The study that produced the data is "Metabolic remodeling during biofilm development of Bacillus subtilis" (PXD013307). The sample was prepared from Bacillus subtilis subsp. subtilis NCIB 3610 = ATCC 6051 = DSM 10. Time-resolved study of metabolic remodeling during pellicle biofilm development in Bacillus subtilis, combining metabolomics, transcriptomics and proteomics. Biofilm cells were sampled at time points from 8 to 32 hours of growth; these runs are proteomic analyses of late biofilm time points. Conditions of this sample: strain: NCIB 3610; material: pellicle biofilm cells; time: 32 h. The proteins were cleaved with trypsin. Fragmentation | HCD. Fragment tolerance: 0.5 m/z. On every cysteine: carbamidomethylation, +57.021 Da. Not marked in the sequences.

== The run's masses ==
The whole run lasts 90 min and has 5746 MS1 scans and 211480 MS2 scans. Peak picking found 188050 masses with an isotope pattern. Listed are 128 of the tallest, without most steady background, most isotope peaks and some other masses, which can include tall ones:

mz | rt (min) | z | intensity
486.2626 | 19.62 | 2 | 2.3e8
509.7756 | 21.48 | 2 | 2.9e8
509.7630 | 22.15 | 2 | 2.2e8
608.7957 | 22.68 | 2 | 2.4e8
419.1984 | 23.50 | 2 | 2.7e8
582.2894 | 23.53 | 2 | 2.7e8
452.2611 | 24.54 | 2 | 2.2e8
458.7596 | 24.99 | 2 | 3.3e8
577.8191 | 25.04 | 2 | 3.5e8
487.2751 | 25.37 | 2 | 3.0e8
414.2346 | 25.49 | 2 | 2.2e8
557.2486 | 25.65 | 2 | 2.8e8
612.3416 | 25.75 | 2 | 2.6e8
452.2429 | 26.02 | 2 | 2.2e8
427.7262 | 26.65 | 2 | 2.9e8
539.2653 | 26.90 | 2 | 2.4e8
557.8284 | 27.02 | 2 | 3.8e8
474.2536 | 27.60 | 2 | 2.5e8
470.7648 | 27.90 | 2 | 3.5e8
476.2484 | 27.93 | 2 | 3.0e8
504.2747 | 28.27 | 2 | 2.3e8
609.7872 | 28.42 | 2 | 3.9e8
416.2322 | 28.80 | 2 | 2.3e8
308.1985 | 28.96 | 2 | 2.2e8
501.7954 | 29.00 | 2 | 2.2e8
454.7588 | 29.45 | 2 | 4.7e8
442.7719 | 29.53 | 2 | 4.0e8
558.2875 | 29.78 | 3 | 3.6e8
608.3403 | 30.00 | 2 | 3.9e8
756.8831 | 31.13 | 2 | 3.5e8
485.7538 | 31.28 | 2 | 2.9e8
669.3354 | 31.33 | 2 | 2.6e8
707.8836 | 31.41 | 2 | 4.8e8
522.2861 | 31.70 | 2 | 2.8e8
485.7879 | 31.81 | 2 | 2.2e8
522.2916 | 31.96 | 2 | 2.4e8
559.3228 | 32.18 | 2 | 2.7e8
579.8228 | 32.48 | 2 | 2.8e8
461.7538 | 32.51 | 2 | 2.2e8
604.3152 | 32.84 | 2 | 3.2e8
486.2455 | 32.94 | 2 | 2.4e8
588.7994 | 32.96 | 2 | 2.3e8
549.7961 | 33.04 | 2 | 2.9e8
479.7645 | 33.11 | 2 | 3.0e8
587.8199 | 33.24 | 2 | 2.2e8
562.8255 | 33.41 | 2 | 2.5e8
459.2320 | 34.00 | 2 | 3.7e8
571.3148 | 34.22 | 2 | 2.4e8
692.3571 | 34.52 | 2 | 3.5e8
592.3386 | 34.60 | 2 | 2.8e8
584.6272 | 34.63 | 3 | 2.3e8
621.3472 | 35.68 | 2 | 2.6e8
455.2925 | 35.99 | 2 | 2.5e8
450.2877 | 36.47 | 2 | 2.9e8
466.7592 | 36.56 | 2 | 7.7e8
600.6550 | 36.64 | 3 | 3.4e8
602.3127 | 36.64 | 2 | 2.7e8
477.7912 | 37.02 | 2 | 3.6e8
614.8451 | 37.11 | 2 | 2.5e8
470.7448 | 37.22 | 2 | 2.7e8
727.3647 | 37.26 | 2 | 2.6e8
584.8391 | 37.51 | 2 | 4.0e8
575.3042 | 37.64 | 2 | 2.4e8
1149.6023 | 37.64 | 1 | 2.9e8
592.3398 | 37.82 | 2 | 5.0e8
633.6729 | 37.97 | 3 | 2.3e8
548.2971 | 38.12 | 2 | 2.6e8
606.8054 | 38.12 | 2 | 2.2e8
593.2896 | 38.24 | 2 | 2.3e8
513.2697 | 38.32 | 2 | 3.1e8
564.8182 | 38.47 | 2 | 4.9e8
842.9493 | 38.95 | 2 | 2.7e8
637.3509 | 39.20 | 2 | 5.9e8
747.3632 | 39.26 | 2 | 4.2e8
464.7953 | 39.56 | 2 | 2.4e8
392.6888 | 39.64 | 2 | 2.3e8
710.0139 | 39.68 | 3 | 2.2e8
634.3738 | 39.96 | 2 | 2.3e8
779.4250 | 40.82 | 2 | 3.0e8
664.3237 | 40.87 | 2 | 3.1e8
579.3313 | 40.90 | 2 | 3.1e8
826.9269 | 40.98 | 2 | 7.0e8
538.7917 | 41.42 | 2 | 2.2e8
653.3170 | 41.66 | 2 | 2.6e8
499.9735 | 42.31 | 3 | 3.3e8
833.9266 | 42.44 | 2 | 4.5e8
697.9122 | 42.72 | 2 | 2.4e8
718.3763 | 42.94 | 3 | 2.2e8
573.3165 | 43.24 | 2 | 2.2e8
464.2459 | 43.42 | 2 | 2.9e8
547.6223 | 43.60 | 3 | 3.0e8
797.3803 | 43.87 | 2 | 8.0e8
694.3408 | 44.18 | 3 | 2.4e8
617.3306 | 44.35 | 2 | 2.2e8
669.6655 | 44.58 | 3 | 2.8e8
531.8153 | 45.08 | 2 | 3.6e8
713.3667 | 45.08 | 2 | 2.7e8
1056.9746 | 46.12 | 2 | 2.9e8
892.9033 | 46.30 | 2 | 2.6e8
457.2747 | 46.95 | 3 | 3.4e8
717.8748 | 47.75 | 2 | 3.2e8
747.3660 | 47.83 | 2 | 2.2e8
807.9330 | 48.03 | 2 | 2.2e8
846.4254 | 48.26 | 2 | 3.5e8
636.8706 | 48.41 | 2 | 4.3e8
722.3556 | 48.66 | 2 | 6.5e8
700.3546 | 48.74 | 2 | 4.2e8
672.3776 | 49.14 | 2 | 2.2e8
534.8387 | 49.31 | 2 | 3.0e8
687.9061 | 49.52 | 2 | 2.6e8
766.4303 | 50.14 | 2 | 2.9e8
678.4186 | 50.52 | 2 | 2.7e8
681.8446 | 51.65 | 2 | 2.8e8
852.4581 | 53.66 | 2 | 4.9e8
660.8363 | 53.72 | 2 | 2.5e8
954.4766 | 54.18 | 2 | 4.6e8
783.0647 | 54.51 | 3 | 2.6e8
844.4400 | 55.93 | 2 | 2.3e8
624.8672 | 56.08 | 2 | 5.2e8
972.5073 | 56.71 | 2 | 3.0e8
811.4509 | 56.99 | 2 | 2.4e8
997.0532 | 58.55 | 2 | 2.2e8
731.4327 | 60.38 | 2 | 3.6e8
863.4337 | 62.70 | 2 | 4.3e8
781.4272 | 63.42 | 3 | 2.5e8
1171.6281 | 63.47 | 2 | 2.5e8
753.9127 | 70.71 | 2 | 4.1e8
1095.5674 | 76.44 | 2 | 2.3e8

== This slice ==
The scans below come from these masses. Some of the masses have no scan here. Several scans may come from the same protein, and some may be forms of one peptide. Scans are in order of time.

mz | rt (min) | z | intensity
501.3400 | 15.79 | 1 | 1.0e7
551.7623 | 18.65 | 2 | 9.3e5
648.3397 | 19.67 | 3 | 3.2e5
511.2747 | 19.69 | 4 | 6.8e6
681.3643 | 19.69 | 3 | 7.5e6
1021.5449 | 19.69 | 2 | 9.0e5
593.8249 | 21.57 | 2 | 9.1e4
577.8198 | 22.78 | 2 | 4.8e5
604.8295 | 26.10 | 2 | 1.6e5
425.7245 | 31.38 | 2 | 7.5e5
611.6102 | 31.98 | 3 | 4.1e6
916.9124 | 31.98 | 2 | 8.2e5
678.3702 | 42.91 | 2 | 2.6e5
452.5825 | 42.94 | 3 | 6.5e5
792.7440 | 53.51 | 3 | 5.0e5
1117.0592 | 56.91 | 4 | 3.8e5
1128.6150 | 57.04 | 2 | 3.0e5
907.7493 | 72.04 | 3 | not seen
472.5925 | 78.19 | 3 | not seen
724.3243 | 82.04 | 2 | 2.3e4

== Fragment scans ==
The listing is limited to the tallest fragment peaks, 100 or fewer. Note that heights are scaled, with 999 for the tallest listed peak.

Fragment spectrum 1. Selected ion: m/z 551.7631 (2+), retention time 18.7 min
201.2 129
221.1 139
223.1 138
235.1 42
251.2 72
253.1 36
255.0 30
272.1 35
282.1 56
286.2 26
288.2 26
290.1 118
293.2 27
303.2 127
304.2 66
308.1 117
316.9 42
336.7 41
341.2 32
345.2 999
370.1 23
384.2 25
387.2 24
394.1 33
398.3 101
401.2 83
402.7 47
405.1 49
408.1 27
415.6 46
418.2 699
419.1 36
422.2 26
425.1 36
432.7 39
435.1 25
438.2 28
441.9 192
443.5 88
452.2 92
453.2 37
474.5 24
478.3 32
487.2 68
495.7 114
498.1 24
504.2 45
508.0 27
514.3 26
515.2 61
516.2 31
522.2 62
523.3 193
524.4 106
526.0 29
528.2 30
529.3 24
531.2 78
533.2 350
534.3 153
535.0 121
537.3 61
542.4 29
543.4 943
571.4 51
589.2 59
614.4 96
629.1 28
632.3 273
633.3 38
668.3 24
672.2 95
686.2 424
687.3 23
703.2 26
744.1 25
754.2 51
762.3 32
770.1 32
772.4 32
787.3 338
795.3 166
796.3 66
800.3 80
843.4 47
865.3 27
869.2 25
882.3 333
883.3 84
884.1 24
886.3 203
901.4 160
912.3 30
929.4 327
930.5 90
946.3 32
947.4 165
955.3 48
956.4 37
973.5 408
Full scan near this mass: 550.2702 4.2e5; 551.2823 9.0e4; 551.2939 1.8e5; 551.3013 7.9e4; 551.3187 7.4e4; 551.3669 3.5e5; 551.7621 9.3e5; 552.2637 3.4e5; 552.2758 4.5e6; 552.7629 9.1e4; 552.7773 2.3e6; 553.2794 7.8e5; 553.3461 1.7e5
Ion assignments:
* 795.3 = y6
* 398.3 = y6++
* 882.3 = y7 +S
* 441.9 = y7++
* 523.3 = y8++ +Y
* 221.1 = b2 +GY
* 308.1 = b3 +S
* 955.3 = b8
* 290.1 = b3-H2O
* 418.2 = b4-H2O
* 703.2 = b6-H2O
* 796.3 = y6 13C
* 883.3 = y7 13C
Proposed sequence: GYSKERYAE (confidence 0.45); none of these (confidence 0.55)

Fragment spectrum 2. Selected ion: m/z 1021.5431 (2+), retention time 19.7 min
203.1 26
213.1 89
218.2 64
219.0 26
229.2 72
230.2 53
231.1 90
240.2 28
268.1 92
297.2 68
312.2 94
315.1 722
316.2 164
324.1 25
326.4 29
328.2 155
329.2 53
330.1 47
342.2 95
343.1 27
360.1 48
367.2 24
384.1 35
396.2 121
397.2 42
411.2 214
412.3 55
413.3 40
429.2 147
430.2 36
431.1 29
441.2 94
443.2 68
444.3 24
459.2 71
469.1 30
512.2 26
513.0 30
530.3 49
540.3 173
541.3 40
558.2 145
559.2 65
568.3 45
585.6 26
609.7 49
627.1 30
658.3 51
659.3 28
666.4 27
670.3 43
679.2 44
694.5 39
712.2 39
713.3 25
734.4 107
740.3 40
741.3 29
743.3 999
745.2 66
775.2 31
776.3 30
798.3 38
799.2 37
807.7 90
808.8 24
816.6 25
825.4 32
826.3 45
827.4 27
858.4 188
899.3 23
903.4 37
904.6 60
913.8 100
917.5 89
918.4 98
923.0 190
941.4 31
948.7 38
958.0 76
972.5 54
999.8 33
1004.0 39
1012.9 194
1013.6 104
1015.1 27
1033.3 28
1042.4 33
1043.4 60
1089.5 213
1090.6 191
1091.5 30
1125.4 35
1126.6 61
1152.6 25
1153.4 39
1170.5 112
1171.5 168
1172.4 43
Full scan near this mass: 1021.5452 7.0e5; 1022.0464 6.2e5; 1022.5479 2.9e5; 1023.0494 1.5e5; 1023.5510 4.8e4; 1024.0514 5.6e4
Ion assignments:
* 218.2 = y2 +AK
* 315.1 = y3 +P
* 443.2 = y4 +K
* 658.3 = y7 +GGT
* 816.6 = y9 +AS
* 917.5 = y10 +T
* 1089.5 = y12 +GD
* 743.3 = y16++
* 807.7 = y17++ +E
* 858.4 = y18++ +T
* 923.0 = y19++ +E
* 328.2 = b3 +VVE
* 429.2 = b4 +T
* 558.2 = b5 +E
* 825.4 = b8 +PGI
* 411.2 = b4-H2O
* 540.3 = b5-H2O
* 530.3 = a5
* 412.3 = b4-H2O 13C
* 430.2 = b4 13C
* 444.3 = y4 13C
* 559.2 = b5 13C
* 659.3 = y7 13C
Proposed sequence: VVETEPGIKGDTASGGTKPAK (confidence 0.99)

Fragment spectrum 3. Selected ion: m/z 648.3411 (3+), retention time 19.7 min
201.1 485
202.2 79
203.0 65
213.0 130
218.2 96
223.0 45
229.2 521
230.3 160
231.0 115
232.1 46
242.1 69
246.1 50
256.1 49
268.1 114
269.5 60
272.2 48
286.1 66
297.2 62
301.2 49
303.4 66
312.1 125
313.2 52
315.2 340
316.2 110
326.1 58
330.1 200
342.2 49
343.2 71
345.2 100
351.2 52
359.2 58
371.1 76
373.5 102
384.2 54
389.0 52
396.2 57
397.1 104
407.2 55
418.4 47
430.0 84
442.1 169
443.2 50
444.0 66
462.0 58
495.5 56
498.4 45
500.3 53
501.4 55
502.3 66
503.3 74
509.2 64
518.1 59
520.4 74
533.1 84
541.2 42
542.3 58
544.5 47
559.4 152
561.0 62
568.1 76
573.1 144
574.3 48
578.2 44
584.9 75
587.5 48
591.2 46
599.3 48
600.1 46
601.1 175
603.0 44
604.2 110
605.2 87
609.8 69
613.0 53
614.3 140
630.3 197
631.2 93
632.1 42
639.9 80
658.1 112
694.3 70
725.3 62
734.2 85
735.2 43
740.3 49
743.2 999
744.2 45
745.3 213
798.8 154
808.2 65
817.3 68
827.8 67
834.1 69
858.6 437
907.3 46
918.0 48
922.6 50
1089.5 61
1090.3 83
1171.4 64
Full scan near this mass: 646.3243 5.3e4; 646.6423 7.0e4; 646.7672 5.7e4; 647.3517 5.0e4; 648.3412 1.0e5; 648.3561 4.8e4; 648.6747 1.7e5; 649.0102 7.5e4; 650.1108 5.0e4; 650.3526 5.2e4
Relative to scan 2, the neutral mass is about 99.07 Da lighter. The two peak together, so the shorter may have broken off the longer in the ion source. The peaks in common include that scan's y2, y3, y7, y12 and y16++. Moved by the same mass: scan 2's b3 to 229.2 (b2 here), b4 to 330.1 (b3 here).
Ion assignments:
* 218.2 = y2 +AK
* 315.2 = y3 +P
* 601.1 = y6 +GTK
* 658.1 = y7 +G
* 745.3 = y8 +S
* 1089.5 = y12
* 743.2 = y16++
* 229.2 = b2 +VE
* 330.1 = b3 +T
* 312.1 = b3-H2O
* 201.1 = a2
Proposed sequence: VETEPGIKGDTASGGTKPAK (confidence 0.99)

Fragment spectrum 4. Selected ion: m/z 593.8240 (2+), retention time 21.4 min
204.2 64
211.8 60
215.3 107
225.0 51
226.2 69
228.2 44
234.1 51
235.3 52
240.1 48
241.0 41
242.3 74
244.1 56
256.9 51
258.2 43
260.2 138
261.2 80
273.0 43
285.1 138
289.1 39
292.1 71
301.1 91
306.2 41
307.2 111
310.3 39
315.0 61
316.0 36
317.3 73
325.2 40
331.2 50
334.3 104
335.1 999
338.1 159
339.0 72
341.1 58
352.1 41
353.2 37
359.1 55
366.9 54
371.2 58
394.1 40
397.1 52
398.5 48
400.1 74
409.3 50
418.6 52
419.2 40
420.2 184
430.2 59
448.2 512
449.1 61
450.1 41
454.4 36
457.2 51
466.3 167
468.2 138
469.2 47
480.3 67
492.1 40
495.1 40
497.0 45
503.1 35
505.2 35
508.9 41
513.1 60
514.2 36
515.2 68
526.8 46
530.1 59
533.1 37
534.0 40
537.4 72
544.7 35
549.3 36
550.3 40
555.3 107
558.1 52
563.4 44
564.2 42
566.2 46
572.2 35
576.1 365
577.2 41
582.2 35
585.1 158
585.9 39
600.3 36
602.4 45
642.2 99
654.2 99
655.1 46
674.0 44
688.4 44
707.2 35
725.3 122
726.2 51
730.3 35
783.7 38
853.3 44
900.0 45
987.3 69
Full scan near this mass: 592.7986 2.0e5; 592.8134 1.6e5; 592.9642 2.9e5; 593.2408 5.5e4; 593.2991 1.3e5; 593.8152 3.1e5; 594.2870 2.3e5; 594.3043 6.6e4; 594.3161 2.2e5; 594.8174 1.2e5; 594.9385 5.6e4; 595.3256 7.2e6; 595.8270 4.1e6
Ion assignments: -
Proposed sequence: no reliable match

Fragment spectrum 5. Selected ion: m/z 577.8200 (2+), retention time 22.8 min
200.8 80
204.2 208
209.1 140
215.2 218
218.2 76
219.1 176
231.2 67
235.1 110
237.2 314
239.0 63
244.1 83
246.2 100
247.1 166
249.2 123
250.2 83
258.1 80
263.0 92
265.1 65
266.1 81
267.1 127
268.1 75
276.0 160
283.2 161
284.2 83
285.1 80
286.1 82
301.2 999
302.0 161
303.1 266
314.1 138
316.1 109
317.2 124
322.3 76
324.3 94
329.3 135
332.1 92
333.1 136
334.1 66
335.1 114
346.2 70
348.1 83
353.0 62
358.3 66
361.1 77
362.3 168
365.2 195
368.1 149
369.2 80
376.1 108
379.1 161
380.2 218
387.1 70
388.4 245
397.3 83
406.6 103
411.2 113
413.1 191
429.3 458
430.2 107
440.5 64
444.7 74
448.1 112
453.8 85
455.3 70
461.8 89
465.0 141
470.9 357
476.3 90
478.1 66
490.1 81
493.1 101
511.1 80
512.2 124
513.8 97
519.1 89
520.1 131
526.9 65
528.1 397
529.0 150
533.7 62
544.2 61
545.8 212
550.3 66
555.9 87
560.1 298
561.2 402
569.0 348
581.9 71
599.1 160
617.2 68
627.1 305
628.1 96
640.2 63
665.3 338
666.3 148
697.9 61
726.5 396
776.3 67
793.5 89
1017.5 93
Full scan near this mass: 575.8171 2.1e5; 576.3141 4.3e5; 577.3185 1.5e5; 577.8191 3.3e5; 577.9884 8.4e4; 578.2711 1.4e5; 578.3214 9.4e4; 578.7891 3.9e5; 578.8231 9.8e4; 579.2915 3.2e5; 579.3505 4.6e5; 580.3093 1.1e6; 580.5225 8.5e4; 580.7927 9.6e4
Ion assignments:
* 204.2 = y2 +GK
* 301.2 = y3 +P
* 429.3 = y4 +K
* 528.1 = y5 +V
* 665.3 = y6 +H
* 793.5 = y7 +Q
* 397.3 = y7++
* 470.9 = y8++ +F
* 215.2 = b2 +VD
* 362.3 = b3 +F
* 490.1 = b4 +Q
* 627.1 = b5 +H
* 726.5 = b6 +V
* 283.2 = y3-H2O
* 411.2 = y4-H2O
* 569.0 = precursor-H2O++
* 430.2 = y4 13C
* 529.0 = y5 13C
* 628.1 = b5 13C
* 666.3 = y6 13C
Proposed sequence: VDFQHVKPGK (confidence 0.99)

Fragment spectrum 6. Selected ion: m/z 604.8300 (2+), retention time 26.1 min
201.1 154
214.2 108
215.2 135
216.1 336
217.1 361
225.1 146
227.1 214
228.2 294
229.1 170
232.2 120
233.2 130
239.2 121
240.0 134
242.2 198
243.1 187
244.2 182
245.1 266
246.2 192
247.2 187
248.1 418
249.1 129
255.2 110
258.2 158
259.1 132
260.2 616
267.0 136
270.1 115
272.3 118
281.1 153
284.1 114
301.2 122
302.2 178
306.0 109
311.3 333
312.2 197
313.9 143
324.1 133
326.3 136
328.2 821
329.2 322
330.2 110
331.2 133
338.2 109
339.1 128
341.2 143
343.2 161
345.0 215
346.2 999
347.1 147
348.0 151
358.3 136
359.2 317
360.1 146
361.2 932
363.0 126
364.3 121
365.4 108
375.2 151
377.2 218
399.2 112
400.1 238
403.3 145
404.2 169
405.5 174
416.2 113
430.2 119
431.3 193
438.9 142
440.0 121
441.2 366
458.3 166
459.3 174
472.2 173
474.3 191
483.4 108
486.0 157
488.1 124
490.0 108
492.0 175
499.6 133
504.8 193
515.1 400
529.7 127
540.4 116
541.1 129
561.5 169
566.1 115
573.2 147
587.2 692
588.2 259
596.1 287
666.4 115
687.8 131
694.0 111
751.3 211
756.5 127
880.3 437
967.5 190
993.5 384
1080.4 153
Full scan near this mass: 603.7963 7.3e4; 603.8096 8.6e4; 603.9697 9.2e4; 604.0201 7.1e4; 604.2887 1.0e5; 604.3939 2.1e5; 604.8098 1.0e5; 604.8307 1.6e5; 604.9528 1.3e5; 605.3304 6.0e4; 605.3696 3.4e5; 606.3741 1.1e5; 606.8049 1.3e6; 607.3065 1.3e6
Ion assignments:
* 248.1 = y2 +TK
* 377.2 = y3 +E
* 751.3 = y6 +FVQ
* 880.3 = y7 +E
* 993.5 = y8 +L
* 216.1 = b2 +SK
* 458.3 = b4 +LE
* 311.3 = b3-H2O
* 301.2 = a3
* 430.2 = a4
* 441.2 = b4-NH3 or y7++
* 587.2 = b5-H2O or y5-NH3
* 596.1 = precursor-H2O++
Proposed sequence: SKLEFVQETK (confidence 0.99)

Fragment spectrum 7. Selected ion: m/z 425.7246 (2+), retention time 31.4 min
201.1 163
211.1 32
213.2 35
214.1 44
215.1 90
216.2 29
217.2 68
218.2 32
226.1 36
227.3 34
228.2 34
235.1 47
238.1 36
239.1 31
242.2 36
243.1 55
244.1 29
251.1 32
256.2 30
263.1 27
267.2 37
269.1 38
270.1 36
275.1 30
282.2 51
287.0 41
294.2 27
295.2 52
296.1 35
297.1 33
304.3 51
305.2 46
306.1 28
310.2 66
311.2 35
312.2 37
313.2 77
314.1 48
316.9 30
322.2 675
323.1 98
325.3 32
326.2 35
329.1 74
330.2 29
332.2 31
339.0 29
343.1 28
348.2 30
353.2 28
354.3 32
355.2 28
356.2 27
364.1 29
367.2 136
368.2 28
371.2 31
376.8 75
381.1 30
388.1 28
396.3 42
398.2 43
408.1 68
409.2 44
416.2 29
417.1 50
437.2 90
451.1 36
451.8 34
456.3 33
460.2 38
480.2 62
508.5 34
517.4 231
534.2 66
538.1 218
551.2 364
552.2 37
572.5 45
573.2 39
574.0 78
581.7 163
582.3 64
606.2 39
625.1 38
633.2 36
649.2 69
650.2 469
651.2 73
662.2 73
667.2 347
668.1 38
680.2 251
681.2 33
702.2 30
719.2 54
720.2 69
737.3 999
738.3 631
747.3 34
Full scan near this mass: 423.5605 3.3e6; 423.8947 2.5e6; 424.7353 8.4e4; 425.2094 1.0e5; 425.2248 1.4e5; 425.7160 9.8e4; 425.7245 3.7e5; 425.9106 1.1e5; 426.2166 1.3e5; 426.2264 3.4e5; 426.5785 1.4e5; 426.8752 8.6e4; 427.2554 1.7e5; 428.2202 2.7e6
Ion assignments:
* 322.2 = y2 +FR
* 437.2 = y3 +D
* 551.2 = y4 +N
* 650.2 = y5 +V
* 737.3 = y6 +S
* 201.1 = b2 +IS
* 282.2 = b3-H2O
* 552.2 = y4 13C
* 651.2 = y5 13C
Proposed sequence: ISVNDFR (confidence 0.98)

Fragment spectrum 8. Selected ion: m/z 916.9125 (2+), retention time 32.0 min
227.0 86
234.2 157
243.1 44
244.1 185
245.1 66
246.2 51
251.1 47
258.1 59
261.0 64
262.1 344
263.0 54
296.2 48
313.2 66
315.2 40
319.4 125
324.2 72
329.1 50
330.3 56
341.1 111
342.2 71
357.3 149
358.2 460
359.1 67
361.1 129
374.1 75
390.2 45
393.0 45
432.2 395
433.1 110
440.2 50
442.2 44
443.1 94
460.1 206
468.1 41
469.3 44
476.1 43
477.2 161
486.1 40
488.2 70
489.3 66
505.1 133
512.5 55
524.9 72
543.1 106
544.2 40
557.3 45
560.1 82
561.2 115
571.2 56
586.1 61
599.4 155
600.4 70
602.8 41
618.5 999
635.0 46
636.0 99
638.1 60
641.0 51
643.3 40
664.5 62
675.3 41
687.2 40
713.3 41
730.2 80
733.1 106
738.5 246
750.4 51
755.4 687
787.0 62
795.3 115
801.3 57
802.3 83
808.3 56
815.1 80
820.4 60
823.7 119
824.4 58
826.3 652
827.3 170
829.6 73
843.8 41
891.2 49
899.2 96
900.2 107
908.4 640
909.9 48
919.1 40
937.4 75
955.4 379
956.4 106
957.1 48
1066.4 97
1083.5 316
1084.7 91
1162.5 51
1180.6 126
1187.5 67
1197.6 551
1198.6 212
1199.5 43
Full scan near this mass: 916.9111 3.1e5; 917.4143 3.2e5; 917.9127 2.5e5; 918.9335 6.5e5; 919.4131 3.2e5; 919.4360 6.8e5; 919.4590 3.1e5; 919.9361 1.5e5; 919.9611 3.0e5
Ion assignments:
* 262.1 = y2 +SR
* 361.1 = y3 +V
* 432.2 = y4 +A
* 561.2 = y5 +E
* 755.4 = y7 +HG
* 826.3 = y8 +A
* 955.4 = y9 +E
* 1083.5 = y10 +Q
* 1197.6 = y11 +N
* 738.5 = y13++ +FM
* 795.3 = y14++ +N
* 244.1 = b2 +WG
* 358.2 = b3 +N
* 505.1 = b4 +F
* 750.4 = b6 +MN
* 808.3 = y8-H2O
* 937.4 = y9-H2O
* 1066.4 = y10-NH3
* 1180.6 = y11-NH3
* 341.1 = b3-NH3
* 488.2 = b4-NH3
* 733.1 = b6-NH3
* 477.2 = a4
* 599.4 = y11++ or b10-H2O++
* 359.1 = b3 13C
* 433.1 = y4 13C
* 827.3 = y8 13C
* 956.4 = y9 13C
* 1198.6 = y11 13C
Proposed sequence: WGNFMNQEAHGEAVSR (confidence 0.99)

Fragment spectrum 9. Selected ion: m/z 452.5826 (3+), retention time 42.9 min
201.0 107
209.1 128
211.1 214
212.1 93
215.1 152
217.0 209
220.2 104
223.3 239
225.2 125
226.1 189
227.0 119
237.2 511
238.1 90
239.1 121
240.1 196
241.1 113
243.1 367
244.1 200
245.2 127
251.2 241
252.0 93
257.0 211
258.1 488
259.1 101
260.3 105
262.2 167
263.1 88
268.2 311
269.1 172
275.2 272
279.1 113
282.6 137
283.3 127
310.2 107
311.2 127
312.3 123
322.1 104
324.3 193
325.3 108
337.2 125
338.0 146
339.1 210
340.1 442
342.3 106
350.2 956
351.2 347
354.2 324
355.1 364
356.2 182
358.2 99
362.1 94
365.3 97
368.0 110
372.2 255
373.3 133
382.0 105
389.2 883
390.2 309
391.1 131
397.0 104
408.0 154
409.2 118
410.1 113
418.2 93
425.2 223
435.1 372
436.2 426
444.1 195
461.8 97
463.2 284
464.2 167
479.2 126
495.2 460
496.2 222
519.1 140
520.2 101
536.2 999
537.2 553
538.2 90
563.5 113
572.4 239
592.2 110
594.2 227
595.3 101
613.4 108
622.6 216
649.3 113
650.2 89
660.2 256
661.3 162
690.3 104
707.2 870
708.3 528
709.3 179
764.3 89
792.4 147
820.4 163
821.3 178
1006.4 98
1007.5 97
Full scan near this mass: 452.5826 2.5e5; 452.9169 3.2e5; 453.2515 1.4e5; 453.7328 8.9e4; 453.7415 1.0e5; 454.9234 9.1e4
Ion assignments:
* 275.2 = y2 +QK
* 389.2 = y3 +N
* 536.2 = y4 +F
* 649.3 = y5 +L
* 764.3 = y6 +D
* 1006.4 = y8 +IE
* 572.4 = y9++ +H
* 350.2 = b3 +IVH
* 463.2 = b4 +I
* 707.2 = b6 +ED
* 354.2 = b6++
* 820.4 = b7 +L
* 258.1 = y2-NH3
* 322.1 = a3
* 390.2 = y3 13C
Proposed sequence: IVHIEDLFNQK (confidence 0.99)

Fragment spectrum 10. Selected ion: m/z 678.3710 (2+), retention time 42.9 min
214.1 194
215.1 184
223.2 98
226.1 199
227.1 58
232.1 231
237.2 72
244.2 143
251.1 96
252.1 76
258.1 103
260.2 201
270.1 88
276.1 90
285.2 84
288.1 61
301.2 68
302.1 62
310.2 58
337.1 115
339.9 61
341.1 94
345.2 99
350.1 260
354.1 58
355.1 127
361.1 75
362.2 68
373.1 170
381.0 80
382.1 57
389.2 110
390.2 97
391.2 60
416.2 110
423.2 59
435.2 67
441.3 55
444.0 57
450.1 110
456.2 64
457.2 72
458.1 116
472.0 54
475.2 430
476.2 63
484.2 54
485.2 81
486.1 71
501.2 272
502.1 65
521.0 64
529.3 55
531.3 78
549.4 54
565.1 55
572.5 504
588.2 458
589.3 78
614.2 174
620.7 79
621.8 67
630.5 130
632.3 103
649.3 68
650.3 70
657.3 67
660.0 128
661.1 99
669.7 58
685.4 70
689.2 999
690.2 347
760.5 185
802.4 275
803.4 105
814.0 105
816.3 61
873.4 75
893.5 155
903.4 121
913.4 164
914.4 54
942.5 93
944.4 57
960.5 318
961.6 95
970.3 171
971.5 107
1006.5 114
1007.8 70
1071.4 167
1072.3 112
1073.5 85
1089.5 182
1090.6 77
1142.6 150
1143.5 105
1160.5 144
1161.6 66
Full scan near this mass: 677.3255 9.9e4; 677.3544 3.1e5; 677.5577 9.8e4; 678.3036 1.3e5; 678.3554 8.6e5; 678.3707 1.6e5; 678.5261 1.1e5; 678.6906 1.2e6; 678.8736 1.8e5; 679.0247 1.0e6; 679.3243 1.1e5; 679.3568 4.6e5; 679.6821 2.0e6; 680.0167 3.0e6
The same neutral mass as scan 9, in a different charge state and at about the same time. Recurring here: scan 9's b3, y3, y5, y8 and y9++.
Ion assignments:
* 389.2 = y3 +NQK
* 649.3 = y5 +LF
* 893.5 = y7 +ED
* 1006.5 = y8 +I
* 572.5 = y9++ +H
* 350.1 = b3 +IVH
* 258.1 = y2-NH3
* 632.3 = y5-NH3
* 802.4 = b7-H2O
* 435.2 = a4
* 803.4 = b7-H2O 13C
Proposed sequence: IVHIEDLFNQK (confidence 0.95)

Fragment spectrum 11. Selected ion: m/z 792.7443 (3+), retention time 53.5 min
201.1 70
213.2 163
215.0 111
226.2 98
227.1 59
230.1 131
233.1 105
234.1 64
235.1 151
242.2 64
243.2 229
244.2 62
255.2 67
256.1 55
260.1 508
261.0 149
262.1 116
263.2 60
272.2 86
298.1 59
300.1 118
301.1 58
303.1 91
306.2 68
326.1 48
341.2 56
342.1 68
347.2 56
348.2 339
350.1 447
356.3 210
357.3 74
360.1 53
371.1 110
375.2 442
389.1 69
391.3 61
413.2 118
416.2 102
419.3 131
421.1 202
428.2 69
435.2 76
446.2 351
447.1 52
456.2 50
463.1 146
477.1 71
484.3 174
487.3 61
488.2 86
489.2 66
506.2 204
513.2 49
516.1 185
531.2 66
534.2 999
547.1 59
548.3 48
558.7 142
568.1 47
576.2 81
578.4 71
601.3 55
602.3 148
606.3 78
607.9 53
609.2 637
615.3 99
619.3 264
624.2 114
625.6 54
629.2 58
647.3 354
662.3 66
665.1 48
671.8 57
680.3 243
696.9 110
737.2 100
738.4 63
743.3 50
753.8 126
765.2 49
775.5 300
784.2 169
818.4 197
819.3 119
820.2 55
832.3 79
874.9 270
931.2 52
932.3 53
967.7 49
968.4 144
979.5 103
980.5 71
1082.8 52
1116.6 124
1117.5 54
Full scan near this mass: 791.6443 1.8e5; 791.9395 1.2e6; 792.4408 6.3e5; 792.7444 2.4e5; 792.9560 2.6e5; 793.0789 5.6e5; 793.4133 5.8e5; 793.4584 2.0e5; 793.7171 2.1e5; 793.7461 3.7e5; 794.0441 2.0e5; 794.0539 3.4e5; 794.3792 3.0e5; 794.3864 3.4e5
Ion assignments:
* 477.1 = y4
* 624.2 = y5 +F
* 737.2 = y6 +L
* 615.3 = y11++
* 696.9 = y12++ +Y
* 753.8 = y13++ +N
* 818.4 = y14++ +E
* 874.9 = y15++ +I
* 968.4 = y16++ +W
* 213.2 = b2 +IV
Proposed sequence: IVTQWIENYGGQLHLFQSSR (confidence 0.90)

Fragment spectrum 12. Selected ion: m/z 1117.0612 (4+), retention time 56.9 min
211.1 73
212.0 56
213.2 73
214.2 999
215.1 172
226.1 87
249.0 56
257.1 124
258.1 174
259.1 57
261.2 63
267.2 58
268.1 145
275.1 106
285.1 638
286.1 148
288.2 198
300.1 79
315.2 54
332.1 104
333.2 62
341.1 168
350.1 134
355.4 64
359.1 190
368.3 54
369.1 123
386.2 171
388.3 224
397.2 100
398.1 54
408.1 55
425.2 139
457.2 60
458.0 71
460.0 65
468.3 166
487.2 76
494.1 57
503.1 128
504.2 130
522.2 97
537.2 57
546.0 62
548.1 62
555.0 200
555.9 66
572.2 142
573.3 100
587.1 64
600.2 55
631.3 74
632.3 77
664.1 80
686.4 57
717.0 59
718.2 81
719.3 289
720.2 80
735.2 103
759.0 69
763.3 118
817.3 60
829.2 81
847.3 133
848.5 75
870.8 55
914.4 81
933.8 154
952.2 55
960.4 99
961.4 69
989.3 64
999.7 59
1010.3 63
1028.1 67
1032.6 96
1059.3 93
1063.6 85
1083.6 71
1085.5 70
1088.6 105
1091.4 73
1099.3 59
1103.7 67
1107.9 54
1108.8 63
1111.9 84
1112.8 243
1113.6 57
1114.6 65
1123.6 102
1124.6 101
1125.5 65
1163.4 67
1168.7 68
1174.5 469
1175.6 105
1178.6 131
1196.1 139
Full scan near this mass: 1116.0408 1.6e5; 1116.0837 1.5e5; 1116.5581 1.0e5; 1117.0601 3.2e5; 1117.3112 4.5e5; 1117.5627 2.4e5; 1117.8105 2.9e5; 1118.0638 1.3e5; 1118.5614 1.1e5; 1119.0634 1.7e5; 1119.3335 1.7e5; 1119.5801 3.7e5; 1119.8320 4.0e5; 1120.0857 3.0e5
Ion assignments: -
Proposed sequence: no confident match

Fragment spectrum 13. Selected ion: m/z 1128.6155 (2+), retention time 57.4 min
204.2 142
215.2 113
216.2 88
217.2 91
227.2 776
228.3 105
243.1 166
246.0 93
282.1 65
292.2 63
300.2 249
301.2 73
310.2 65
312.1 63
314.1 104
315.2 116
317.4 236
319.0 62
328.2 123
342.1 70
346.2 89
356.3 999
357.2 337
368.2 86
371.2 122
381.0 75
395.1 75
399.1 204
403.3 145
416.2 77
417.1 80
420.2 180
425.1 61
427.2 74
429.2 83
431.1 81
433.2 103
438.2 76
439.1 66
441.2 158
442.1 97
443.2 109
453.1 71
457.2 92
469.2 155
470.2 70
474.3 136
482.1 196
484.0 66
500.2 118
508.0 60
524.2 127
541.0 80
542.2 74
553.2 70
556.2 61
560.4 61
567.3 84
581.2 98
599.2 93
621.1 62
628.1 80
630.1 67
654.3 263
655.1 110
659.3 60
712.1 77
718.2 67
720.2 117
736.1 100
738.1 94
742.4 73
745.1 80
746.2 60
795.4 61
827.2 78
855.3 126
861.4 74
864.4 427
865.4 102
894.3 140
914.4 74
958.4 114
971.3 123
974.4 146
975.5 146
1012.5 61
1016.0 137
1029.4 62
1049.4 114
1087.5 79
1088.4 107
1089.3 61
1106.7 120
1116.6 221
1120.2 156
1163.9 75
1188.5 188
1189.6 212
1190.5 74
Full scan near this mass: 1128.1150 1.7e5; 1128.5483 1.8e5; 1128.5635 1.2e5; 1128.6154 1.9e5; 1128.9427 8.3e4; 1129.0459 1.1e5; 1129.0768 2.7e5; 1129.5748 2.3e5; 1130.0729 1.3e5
Ion assignments: -
Proposed sequence: none found

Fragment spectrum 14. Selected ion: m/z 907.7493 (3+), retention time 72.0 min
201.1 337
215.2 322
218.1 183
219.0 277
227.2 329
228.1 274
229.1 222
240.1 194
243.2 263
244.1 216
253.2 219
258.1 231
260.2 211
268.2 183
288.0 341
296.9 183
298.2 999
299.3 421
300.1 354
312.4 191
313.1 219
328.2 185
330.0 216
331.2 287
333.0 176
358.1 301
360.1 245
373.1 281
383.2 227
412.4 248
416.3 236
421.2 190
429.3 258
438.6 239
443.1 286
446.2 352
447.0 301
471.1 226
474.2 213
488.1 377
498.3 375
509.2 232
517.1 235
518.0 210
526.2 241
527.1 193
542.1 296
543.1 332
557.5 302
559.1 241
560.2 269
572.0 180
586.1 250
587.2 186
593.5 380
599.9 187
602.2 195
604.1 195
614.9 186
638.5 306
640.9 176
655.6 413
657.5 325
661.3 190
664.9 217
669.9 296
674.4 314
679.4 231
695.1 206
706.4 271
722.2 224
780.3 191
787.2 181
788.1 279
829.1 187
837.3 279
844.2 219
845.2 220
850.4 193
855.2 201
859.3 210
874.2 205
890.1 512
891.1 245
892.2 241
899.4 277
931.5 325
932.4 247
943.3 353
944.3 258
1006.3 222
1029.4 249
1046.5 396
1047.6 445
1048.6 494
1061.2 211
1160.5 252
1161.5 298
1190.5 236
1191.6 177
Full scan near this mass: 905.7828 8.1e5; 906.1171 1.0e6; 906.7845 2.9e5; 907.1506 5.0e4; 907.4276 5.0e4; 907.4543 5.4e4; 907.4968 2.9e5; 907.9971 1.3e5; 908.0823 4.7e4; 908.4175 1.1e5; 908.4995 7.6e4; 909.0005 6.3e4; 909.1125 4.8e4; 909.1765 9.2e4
Ion assignments: -
Proposed sequence: unknown

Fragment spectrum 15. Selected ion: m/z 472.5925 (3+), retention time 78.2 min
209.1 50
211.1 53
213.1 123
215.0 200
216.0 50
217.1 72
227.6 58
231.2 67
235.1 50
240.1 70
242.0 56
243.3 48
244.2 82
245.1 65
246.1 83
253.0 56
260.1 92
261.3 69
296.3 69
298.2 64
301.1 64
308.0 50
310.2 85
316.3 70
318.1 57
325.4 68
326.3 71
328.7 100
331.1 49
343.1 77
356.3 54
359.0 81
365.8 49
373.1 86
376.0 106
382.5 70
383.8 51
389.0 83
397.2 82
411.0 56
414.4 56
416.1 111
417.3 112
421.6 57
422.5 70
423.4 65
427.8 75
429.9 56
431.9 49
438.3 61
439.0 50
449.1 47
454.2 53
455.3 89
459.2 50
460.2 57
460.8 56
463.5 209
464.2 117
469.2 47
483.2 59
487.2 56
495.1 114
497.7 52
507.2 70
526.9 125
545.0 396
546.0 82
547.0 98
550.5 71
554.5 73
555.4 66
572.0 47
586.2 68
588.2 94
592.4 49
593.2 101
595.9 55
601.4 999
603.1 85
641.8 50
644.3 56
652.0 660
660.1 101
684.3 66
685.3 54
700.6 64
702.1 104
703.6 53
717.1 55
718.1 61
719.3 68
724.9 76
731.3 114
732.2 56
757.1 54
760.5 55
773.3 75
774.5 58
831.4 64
Ion assignments:
* 246.1 = y2 +VK
* 464.2 = y9++
* 376.0 = b3 +EMD
* 603.1 = b5 +NL
* 660.1 = b6 +G
* 717.1 = b7 +G
* 359.0 = b7++ or y3
* 455.3 = y4-H2O or y9-NH3++
Proposed sequence: EMDNLGGLINIVK (confidence 0.40); none of these (confidence 0.60)

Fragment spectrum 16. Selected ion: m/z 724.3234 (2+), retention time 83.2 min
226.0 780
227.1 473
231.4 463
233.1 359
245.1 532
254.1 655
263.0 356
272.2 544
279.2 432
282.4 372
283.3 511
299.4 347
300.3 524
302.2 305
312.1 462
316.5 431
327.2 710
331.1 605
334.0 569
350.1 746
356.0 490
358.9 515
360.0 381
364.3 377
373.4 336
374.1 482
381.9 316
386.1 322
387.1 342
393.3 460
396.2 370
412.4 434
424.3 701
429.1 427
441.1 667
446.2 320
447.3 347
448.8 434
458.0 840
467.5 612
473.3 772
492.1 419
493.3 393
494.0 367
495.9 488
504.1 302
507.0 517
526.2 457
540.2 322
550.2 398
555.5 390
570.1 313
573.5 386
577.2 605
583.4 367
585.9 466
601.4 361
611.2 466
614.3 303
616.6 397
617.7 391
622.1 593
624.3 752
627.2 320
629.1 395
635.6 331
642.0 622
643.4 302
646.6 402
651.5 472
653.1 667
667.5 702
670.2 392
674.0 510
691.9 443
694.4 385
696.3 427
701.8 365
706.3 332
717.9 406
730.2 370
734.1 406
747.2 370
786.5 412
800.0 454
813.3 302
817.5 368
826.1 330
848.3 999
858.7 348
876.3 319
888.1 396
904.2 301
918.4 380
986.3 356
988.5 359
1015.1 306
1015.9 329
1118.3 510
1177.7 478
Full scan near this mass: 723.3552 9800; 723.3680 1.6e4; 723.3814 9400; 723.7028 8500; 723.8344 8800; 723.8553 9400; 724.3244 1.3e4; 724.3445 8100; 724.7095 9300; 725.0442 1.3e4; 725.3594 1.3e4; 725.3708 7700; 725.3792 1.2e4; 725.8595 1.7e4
Ion assignments: -
Proposed sequence: no reliable match

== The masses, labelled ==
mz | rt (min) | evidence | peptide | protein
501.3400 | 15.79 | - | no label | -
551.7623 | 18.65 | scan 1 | GYSKERYAE (only a guess) | lgt, if the peptide is right
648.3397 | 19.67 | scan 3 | VETEPGIKGDTASGGTKPAK | efp
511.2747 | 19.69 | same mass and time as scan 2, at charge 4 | VVETEPGIKGDTASGGTKPAK | efp
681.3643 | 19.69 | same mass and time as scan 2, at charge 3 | VVETEPGIKGDTASGGTKPAK | efp
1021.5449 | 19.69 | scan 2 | VVETEPGIKGDTASGGTKPAK | efp
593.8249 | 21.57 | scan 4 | no label | -
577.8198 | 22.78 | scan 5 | VDFQHVKPGK | efp
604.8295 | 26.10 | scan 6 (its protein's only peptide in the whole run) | SKLEFVQETK | ydcG (rests on one peptide)
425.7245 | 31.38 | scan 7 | ISVNDFR | efp
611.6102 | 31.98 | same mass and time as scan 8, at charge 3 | WGNFMNQEAHGEAVSR | lgt
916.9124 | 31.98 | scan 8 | WGNFMNQEAHGEAVSR | lgt
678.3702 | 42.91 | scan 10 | IVHIEDLFNQK | ypmR
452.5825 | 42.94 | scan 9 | IVHIEDLFNQK | ypmR
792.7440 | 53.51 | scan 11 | IVTQWIENYGGQLHLFQSSR | yfhJ
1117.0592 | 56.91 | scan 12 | no label | -
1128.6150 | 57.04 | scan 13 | no label | -
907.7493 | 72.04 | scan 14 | no label | -
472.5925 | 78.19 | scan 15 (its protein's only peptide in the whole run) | EMDNLGGLINIVK (only a guess) | AimR family lysis-lysogeny pheromone receptor (A0AC61Z1F6), if the peptide is right (rests on one peptide)
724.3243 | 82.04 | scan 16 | no label | -

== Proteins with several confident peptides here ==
- Scans 2, 3, 5 and 7: 4 peptides of Elongation factor P (efp, P49778). These scans cover residues 2-8, 23-32 and 133-153 of its 185 residues.